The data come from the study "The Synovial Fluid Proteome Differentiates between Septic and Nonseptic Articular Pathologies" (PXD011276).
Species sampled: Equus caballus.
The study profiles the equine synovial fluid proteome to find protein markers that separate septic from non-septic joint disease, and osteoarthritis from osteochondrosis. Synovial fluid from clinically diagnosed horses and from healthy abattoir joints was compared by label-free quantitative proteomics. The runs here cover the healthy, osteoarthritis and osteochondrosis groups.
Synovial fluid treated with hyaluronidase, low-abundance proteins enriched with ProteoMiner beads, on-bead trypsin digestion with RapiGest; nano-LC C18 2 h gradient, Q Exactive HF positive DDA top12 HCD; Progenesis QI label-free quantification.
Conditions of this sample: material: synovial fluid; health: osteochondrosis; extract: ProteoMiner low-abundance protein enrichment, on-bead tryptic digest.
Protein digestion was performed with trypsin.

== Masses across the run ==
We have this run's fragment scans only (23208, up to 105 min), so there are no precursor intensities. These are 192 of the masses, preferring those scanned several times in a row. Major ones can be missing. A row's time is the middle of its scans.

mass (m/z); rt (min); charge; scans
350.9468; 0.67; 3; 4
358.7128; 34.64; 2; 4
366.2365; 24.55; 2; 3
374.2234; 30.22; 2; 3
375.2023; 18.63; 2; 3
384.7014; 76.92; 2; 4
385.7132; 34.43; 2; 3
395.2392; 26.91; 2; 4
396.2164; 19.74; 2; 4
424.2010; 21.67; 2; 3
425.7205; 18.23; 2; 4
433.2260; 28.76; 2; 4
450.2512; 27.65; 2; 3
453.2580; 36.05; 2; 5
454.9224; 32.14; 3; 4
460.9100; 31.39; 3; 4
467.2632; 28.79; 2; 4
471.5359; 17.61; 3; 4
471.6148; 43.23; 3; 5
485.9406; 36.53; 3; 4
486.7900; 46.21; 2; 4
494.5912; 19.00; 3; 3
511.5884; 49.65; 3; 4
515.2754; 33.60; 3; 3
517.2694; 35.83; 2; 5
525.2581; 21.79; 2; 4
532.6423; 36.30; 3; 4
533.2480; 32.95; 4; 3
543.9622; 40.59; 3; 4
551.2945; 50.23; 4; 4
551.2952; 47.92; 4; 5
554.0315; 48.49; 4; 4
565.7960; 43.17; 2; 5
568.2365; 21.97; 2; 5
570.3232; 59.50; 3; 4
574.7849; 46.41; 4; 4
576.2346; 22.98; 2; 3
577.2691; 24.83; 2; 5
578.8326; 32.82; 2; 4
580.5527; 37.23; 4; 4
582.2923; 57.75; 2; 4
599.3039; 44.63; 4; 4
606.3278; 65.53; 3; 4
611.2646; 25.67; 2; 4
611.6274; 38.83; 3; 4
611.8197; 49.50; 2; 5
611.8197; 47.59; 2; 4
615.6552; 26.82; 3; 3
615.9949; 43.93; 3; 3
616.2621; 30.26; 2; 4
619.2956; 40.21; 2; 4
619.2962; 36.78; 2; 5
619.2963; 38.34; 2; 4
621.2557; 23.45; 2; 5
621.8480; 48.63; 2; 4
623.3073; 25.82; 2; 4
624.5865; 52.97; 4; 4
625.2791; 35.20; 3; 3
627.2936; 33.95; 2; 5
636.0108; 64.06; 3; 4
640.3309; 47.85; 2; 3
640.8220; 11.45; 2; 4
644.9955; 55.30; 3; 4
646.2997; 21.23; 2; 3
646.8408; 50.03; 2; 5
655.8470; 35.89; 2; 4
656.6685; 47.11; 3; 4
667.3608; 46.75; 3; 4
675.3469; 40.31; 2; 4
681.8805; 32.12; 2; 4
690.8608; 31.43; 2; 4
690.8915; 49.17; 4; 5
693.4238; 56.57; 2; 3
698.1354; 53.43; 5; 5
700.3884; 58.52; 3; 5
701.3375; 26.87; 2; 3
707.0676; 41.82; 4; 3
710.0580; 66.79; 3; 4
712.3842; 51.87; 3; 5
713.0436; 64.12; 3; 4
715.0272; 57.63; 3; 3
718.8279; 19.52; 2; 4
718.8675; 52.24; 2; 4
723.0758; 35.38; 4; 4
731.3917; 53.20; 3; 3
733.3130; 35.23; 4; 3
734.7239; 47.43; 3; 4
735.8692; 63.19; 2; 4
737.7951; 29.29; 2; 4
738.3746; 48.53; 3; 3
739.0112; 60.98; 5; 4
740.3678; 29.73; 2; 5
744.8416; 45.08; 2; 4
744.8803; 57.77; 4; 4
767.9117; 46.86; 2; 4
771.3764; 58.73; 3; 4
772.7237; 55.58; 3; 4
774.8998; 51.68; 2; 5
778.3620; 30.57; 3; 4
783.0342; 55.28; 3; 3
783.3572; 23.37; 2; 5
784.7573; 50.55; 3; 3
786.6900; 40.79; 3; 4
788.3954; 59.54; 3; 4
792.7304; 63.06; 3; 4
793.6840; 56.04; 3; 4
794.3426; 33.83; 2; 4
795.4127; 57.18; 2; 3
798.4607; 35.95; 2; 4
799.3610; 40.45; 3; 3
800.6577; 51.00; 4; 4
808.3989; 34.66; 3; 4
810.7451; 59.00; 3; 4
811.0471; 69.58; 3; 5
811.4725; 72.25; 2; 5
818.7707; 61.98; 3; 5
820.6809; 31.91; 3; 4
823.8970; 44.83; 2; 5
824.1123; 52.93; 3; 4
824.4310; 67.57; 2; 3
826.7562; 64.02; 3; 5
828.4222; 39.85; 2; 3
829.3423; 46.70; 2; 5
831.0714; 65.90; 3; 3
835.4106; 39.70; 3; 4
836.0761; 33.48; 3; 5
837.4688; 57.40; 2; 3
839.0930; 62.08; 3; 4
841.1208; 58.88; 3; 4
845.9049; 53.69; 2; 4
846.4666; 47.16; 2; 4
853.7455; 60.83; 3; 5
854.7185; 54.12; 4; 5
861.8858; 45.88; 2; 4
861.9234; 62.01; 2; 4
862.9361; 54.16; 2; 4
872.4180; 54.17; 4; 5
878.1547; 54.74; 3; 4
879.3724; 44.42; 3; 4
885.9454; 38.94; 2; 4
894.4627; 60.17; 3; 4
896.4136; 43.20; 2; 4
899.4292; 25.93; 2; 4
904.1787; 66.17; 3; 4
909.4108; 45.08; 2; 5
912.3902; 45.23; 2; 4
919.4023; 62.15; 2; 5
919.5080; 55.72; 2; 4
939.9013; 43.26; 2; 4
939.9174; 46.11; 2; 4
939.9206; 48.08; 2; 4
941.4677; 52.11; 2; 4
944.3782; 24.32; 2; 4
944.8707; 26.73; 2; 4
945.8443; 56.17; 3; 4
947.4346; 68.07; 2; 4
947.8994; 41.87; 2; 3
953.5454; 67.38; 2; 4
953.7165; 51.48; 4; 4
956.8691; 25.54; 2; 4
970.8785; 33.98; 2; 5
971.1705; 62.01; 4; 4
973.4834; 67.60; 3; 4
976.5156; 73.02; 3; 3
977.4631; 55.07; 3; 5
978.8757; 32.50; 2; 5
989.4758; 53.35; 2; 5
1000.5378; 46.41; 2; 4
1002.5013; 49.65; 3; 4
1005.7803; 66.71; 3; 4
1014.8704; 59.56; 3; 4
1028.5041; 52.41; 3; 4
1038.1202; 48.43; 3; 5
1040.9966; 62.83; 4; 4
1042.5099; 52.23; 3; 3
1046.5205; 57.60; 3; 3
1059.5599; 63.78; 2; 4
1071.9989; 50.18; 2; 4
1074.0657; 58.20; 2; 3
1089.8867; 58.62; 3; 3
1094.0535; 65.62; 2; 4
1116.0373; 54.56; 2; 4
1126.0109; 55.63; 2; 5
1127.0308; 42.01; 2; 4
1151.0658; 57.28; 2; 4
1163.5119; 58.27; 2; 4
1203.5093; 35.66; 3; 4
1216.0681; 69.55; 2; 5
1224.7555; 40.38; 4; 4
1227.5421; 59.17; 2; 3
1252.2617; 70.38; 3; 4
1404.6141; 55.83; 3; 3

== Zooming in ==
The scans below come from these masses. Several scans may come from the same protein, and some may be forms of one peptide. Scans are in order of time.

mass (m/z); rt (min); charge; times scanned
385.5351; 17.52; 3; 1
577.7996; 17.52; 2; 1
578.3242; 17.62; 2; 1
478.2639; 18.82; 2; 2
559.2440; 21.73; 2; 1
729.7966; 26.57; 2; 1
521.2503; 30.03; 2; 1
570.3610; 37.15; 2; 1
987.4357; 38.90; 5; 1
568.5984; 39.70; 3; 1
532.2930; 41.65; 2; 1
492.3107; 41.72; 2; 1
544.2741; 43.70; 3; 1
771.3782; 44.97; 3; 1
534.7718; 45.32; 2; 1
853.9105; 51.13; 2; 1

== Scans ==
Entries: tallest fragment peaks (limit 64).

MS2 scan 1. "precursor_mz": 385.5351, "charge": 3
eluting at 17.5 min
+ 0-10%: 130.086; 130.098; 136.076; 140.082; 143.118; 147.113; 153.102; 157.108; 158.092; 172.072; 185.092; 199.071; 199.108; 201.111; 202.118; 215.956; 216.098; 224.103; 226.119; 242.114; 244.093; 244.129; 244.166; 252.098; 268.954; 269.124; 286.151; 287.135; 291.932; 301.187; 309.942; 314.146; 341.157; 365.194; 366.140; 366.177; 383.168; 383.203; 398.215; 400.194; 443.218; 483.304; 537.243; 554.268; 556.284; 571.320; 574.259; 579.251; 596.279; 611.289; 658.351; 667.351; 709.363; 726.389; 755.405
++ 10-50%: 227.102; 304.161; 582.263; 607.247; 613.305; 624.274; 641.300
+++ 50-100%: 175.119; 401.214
Sequences that fit:
  NERPSGIPER, probability 99%
Protein: a variant or close relative of Immmunoglobulin lambda light chain variable region (IGL, A0A0A1E981)
Peak labels: 157.108 = y1-H2O | 158.092 = y1-NH3 | 175.119 = y1 | 185.092 = int. PS | 199.108 = int. PE-CO | 201.111 = y3++ | 216.098 = a2 | 224.103 = int. PSG-H2O | 227.102 = int. PE | 242.114 = int. PSG | 244.093 = b2 | 286.151 = y2-H2O | 287.135 = y2-NH3 | 304.161 = y2 | 383.168 = b3-NH3 | 383.203 = y3-H2O | 398.215 = int. RPSG | 400.194 = b3 | 401.214 = y3 | 571.320 = y5 | 613.305 = a6 | 624.274 = b6-NH3 | 641.300 = b6 | 658.351 = y6 | 755.405 = y7

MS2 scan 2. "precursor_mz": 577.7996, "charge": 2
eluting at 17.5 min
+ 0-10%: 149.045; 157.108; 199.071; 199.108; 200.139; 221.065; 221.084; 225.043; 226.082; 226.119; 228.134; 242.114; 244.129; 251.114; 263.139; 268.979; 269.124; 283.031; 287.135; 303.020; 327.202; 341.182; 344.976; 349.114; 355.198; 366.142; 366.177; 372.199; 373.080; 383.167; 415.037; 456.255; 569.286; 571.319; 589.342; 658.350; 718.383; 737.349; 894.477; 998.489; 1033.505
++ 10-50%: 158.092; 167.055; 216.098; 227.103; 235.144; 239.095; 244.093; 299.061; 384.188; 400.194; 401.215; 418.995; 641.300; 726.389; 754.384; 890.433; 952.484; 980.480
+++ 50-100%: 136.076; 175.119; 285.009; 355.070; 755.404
Same neutral mass as scan 1, in a different charge state and at about the same time. The peaks in common include that scan's b2, b3, b6, y1, y3, y5, y6 and y7.
Sequences that fit:
  NERPSGIPER, probability 99%
Protein: a variant or close relative of Immmunoglobulin lambda light chain variable region (IGL, A0A0A1E981)
Peak labels: 157.108 = y1-H2O | 158.092 = y1-NH3 | 175.119 = y1 | 199.108 = int. PE-CO | 216.098 = a2 | 226.082 = b2-H2O | 227.103 = int. PE | 242.114 = int. PSG | 244.093 = b2 | 287.135 = y2-NH3 | 355.198 = int. PSGI | 372.199 = a3 | 383.167 = b3-NH3 | 384.188 = y3-NH3 | 400.194 = b3 | 401.215 = y3 | 456.255 = y8++ | 569.286 = parent-NH3++ | 571.319 = y5 | 641.300 = b6 | 658.350 = y6 | 726.389 = a7 | 754.384 = b7 | 755.404 = y7 | 894.477 = y8-NH3 | 952.484 = a9 | 980.480 = b9

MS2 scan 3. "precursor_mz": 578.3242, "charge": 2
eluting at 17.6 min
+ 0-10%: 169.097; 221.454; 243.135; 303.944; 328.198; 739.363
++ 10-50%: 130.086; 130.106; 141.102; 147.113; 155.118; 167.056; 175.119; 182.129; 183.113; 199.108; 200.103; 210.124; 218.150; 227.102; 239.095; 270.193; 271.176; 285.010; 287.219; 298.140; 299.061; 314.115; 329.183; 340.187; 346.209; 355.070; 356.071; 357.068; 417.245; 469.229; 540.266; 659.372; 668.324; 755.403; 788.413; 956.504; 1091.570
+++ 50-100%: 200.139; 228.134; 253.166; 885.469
Sequences that fit:
  AKAPELQ(+0.98)AQAK, probability 95%
Protein: a variant or close relative of Apolipoprotein A-II (APOA2, P83704)
Peak labels: 130.086 = y1-NH3 | 141.102 = int. AP-CO | 147.113 = y1 | 169.097 = int. AP | 182.129 = b2-H2O | 183.113 = b2-NH3 | 199.108 = int. PE-CO | 200.103 = int. AQ | 200.139 = b2 | 218.150 = y2 | 227.102 = int. PE | 243.135 = int. EL | 253.166 = b3-H2O | 271.176 = b3 | 298.140 = int. APE | 328.198 = y3-H2O | 329.183 = y3-NH3 | 340.187 = int. PEL | 346.209 = y3 | 417.245 = y4 | 469.229 = int. PELQ(+0.98) | 540.266 = int. PELQ(+0.98)A | 659.372 = y6 | 668.324 = int. PELQ(+0.98)AQ | 788.413 = y7 | 885.469 = y8 | 956.504 = y9

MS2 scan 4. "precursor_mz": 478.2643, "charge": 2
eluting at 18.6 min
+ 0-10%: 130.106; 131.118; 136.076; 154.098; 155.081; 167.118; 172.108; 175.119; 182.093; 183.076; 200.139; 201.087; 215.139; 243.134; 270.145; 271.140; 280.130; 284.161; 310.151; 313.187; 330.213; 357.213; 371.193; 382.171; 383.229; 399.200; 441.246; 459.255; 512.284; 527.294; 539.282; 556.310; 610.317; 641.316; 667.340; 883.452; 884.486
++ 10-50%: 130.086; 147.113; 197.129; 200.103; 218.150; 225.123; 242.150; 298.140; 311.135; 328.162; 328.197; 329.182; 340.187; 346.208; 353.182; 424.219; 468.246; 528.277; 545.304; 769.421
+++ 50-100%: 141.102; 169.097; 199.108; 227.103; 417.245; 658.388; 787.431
Compared with scan 3, this peptide measures about 200.12 Da lighter. The peaks in common include scan 3's y1, y2, y3 and y4.
Sequences that fit:
  APELQAQAK, probability 99%
Protein: Apolipoprotein A-II (APOA2, P83704)
Peak labels: 130.086 = y1-NH3 | 141.102 = a2 | 147.113 = y1 | 169.097 = b2 | 172.108 = int. QA-CO | 199.108 = int. PE-CO | 200.103 = int. QA | 200.139 = y2-H2O | 215.139 = int. EL-CO | 218.150 = y2 | 225.123 = int. EL-H2O | 227.103 = int. PE | 242.150 = int. LQ | 243.134 = int. EL | 270.145 = a3 | 271.140 = int. AQA | 280.130 = b3-H2O | 298.140 = b3 | 313.187 = int. LQA | 328.162 = int. QAQ | 328.197 = y3-H2O | 329.182 = y3-NH3 | 340.187 = int. PEL | 346.208 = y3 | 353.182 = int. ELQ-H2O | 371.193 = int. ELQ | 399.200 = int. QAQA | 417.245 = y4 | 441.246 = int. LQAQ | 468.246 = int. PELQ | 528.277 = y5-NH3 | 539.282 = b5 | 545.304 = y5 | 610.317 = b6 | 658.388 = y6 | 667.340 = int. PELQAQ | 769.421 = y7-H2O | 787.431 = y7 | 884.486 = y8

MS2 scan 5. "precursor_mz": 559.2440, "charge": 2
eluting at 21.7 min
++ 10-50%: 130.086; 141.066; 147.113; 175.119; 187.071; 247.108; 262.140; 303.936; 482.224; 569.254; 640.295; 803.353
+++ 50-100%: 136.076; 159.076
Sequences that fit:
  DAQYASGYDK, probability 99%
Protein: Complement factor B (CFB, A0A3Q2IDD2)
Peak labels: 130.086 = y1-NH3 | 136.076 = Imm-Y | 147.113 = y1 | 159.076 = a2 | 187.071 = b2 | 262.140 = y2 | 482.224 = y4 | 569.254 = y5 | 640.295 = y6 | 803.353 = y7

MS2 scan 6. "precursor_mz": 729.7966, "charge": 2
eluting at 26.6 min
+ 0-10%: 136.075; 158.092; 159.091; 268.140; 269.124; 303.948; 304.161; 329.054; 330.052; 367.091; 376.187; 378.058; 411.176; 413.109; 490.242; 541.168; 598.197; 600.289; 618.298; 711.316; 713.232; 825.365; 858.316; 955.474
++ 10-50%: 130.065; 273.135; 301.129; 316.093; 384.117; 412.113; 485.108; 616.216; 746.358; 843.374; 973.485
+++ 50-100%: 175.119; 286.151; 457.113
Sequences that fit: not identified

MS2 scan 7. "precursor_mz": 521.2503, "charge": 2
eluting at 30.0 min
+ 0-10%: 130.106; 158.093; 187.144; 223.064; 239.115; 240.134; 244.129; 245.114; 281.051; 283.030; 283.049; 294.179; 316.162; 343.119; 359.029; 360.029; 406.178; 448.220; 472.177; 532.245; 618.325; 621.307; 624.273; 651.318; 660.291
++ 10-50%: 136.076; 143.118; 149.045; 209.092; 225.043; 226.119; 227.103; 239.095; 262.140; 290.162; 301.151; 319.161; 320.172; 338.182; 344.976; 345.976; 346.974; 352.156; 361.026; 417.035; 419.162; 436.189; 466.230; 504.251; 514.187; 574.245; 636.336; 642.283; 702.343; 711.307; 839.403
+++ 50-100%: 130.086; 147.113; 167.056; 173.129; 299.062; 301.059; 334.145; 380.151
Sequences that fit: no reliable match

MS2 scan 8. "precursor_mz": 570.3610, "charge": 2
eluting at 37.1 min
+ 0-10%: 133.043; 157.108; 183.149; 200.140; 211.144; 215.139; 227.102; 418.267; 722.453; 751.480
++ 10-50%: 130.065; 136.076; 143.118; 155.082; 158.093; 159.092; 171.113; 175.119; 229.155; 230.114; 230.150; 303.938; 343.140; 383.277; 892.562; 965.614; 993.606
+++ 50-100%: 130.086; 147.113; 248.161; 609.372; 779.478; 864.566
Sequences that fit:
  RILPELGITK, probability 99%
Protein: Serpin family A member 1 (SERPINA1, A0A5F5PRE7)
Peak labels: 130.086 = y1-NH3 | 143.118 = int. LG-CO | 147.113 = y1 | 171.113 = int. LG | 183.149 = int. LP-CO | 211.144 = int. LP | 215.139 = int. IT | 227.102 = int. PE | 230.150 = y2-H2O | 248.161 = y2 | 383.277 = b3 | 418.267 = y4 | 609.372 = b5 | 722.453 = b6 | 751.480 = a7 | 779.478 = b7 | 864.566 = a8 | 892.562 = b8 | 965.614 = a9 | 993.606 = b9

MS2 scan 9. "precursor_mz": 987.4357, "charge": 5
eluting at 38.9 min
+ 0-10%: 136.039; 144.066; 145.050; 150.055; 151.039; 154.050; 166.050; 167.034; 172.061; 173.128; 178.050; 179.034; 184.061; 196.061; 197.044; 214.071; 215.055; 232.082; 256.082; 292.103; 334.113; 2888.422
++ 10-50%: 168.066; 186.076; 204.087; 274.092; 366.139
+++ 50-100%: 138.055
Sequences that fit: no reliable match

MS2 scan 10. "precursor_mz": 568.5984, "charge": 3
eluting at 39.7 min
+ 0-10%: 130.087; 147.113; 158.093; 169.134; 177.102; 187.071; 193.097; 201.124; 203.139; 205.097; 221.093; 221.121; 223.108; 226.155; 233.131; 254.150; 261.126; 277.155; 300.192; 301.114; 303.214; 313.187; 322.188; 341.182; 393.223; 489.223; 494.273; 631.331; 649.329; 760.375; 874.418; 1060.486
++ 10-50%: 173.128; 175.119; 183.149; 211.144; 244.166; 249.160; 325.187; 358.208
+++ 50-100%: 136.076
Sequences that fit:
  YLYGFGENEHTAFR, probability 99%
Protein: Maltase-glucoamylase (MGAM, A0A3Q2LDB5)
Peak labels: 136.076 = Imm-Y | 158.093 = y1-NH3 | 175.119 = y1 | 177.102 = int. GF-CO | 187.071 = int. GE | 193.097 = int. YG-CO | 205.097 = int. GF | 221.093 = int. YG | 249.160 = a2 | 277.155 = b2 | 301.114 = int. GEN | 322.188 = y2 | 393.223 = y3 | 494.273 = y4 | 631.331 = y5 | 760.375 = y6 | 874.418 = y7 | 1060.486 = y9

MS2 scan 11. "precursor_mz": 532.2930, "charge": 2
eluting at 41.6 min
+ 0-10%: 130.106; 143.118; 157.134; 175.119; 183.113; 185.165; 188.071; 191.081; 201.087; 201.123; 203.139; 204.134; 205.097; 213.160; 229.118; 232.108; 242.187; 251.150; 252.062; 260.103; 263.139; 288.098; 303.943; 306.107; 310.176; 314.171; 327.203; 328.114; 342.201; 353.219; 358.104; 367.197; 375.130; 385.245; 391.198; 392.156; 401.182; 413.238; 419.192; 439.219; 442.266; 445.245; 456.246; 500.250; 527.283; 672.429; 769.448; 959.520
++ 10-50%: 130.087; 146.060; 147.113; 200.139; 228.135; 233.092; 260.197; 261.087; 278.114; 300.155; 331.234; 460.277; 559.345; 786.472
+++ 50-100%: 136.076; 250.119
Sequences that fit:
  NYNLVEALK, probability 99%
Protein: Serpin family D member 1 (SERPIND1, F7BM31)
Peak labels: 130.087 = y1-NH3 | 136.076 = Imm-Y | 147.113 = y1 | 185.165 = int. LV-CO | 200.139 = int. NL-CO | 201.087 = int. EA | 201.123 = int. VE-CO | 213.160 = int. LV | 228.135 = int. NL | 229.118 = int. VE | 242.187 = y2-H2O | 250.119 = a2 | 260.103 = b2-H2O | 260.197 = y2 | 261.087 = b2-NH3 | 278.114 = b2 | 300.155 = int. VEA | 314.171 = int. EAL | 327.203 = int. NLV | 331.234 = y3 | 342.201 = int. LVE | 375.130 = b3-NH3 | 391.198 = int. YNL | 392.156 = b3 | 413.238 = int. LVEA | 442.266 = y4-H2O | 456.246 = int. NLVE | 460.277 = y4 | 559.345 = y5 | 672.429 = y6 | 769.448 = y7-NH3 | 786.472 = y7

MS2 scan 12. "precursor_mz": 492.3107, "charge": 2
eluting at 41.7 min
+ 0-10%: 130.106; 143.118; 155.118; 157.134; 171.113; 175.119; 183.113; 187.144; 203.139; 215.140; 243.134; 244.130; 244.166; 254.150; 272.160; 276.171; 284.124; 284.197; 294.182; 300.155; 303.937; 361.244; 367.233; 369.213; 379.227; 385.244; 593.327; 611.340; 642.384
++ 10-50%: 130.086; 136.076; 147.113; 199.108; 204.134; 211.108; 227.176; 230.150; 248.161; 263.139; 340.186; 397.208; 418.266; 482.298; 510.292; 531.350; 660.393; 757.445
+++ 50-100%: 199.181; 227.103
Against scan 8, this peptide measures about 156.10 Da lighter. The peaks in common include that scan's y1, y2 and y4. Shifted by that mass: that scan's b3 to 227.176 (b2 here).
Sequences that fit:
  ILPELGITK, probability 99%
Protein: Serpin family A member 1 (SERPINA1, A0A5F5PRE7)
Peak labels: 130.086 = y1-NH3 | 143.118 = int. LG-CO | 147.113 = y1 | 171.113 = int. LG | 187.144 = int. IT-CO | 199.108 = int. PE-CO | 199.181 = a2 | 215.140 = int. IT | 227.103 = int. PE | 227.176 = b2 | 230.150 = y2-H2O | 243.134 = int. EL | 248.161 = y2 | 254.150 = int. GIT-H2O | 272.160 = int. GIT | 284.197 = int. LGI | 300.155 = int. ELG | 340.186 = int. LPE | 361.244 = y3 | 379.227 = y7++ | 385.244 = int. LGIT | 397.208 = int. PELG | 418.266 = y4 | 510.292 = int. PELGI | 531.350 = y5 | 611.340 = int. PELGIT | 642.384 = y6-H2O | 660.393 = y6 | 757.445 = y7

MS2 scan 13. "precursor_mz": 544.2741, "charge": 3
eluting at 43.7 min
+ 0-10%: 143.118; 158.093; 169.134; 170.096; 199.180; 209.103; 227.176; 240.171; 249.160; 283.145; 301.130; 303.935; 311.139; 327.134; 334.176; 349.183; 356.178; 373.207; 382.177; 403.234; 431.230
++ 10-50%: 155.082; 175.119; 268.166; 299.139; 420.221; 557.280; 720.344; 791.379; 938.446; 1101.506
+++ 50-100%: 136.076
Sequences that fit:
  VPGLYYFAYHASSR, probability 99%
Protein: Adiponectin A (C1QB, F7BUV8)
Peak labels: 136.076 = Imm-Y | 155.082 = int. PG | 158.093 = y1-NH3 | 169.134 = a2 | 175.119 = y1 | 209.103 = int. HA | 268.166 = int. PGL | 283.145 = int. YF-CO | 299.139 = int. YY-CO | 301.130 = int. YH | 311.139 = int. YF | 327.134 = int. YY | 334.176 = int. GLY | 349.183 = y3 | 382.177 = int. YFA | 420.221 = y4 | 431.230 = int. PGLY | 557.280 = y5 | 720.344 = y6 | 791.379 = y7 | 938.446 = y8 | 1101.506 = y9

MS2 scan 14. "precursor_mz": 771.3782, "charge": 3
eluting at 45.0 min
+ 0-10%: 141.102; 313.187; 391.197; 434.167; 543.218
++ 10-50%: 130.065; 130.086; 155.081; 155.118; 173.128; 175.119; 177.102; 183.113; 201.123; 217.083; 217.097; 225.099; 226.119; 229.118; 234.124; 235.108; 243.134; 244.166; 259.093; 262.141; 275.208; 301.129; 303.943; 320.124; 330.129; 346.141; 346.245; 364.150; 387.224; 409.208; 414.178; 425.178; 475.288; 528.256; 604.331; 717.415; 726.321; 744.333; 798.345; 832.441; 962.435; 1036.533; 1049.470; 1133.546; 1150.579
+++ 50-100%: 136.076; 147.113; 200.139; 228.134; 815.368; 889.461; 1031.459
Sequences that fit:
  NLYHSEAFSINFGDIEEAKK, probability 99%
Protein: a variant or close relative of Serpin family A member 1 (SERPINA1, A0A5F5PRE7)
Peak labels: 130.086 = y1-NH3 | 136.076 = Imm-Y | 147.113 = y1 | 173.128 = int. SI-CO | 183.113 = int. SI-H2O | 200.139 = a2 | 201.123 = int. SI | 217.083 = int. SE | 217.097 = int. FS-H2O | 225.099 = int. HS | 228.134 = b2 | 229.118 = int. DI | 235.108 = int. FS | 243.134 = int. IE | 259.093 = int. EE | 275.208 = y2 | 301.129 = int. YH | 320.124 = int. FGD | 330.129 = int. EEA | 346.245 = y3 | 391.197 = b3 | 425.178 = int. HSEA | 434.167 = int. NFGD | 475.288 = y4 | 528.256 = b4 | 604.331 = y5 | 717.415 = y6 | 726.321 = b6-H2O | 744.333 = b6 | 815.368 = b7 | 832.441 = y7 | 889.461 = y8 | 962.435 = b8 | 1031.459 = b9-H2O | 1036.533 = y9 | 1049.470 = b9 | 1133.546 = y10-NH3 | 1150.579 = y10

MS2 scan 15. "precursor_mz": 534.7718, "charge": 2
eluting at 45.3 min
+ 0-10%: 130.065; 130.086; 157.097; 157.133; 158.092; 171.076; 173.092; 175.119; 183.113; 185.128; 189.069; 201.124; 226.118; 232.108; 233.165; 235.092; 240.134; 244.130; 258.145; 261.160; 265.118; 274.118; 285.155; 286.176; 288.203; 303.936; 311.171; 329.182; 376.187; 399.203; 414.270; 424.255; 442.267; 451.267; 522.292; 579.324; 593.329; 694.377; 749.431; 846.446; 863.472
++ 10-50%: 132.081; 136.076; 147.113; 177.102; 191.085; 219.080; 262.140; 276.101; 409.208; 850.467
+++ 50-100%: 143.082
Sequences that fit:
  SMGVTALFDK, probability 99%
Protein: Serpin family D member 1 (SERPIND1, F7BM31)
Peak labels: 130.086 = y1-NH3 | 147.113 = y1 | 191.085 = a2 | 219.080 = b2 | 240.134 = int. GVT-H2O | 244.130 = y2-H2O | 258.145 = int. GVT | 262.140 = y2 | 276.101 = b3 | 286.176 = int. TAL | 329.182 = int. GVTA | 376.187 = int. LFD | 409.208 = y3 | 522.292 = y4 | 593.329 = y5 | 694.377 = y6 | 850.467 = y8

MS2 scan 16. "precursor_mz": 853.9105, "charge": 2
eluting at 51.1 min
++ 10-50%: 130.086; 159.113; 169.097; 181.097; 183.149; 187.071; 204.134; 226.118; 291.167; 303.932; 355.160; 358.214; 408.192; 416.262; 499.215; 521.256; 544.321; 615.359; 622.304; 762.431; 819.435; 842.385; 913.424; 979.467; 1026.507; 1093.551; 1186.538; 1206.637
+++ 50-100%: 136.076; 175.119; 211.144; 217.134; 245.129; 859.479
Sequences that fit:
  LPFYC(+57.02)LAGYTTESGK, probability 99%
Protein: Coagulation factor XIII B chain (F13B, A0A9L0S2P1)
Peak labels: 130.086 = y1-NH3 | 136.076 = Imm-Y | 183.149 = a2 | 204.134 = y2 | 211.144 = b2 | 291.167 = y3 | 358.214 = b3 | 408.192 = int. PFY | 521.256 = y5 | 622.304 = y6 | 842.385 = y8 | 913.424 = y9 | 1026.507 = y10

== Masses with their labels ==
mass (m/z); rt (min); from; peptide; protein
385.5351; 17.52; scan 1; NERPSGIPER; a variant or close relative of IGL
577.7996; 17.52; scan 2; NERPSGIPER; a variant or close relative of IGL
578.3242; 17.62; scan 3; AKAPELQ(+0.98)AQAK; a variant or close relative of APOA2
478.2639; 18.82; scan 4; APELQAQAK; APOA2
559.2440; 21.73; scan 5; DAQYASGYDK; CFB
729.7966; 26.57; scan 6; unknown; -
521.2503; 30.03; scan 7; unknown; -
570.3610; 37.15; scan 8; RILPELGITK; SERPINA1
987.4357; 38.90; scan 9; unknown; -
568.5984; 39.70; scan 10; YLYGFGENEHTAFR; MGAM
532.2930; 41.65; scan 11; NYNLVEALK; SERPIND1
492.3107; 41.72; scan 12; ILPELGITK; SERPINA1
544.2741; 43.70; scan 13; VPGLYYFAYHASSR; C1QB
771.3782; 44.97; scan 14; NLYHSEAFSINFGDIEEAKK; a variant or close relative of SERPINA1
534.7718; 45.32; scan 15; SMGVTALFDK; SERPIND1
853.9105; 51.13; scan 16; LPFYC(+57.02)LAGYTTESGK; F13B

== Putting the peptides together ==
- Scans 3 and 4: 2 peptides of Apolipoprotein A-II (APOA2, P83704) or of its close relatives.
- Scans 8, 12 and 14: 3 peptides of Serpin family A member 1 (SERPINA1, A0A5F5PRE7) or of its close relatives.
- Scans 11 and 15: 2 peptides of Serpin family D member 1 (SERPIND1, F7BM31). These scans cover residues 399-417 of its 496 residues.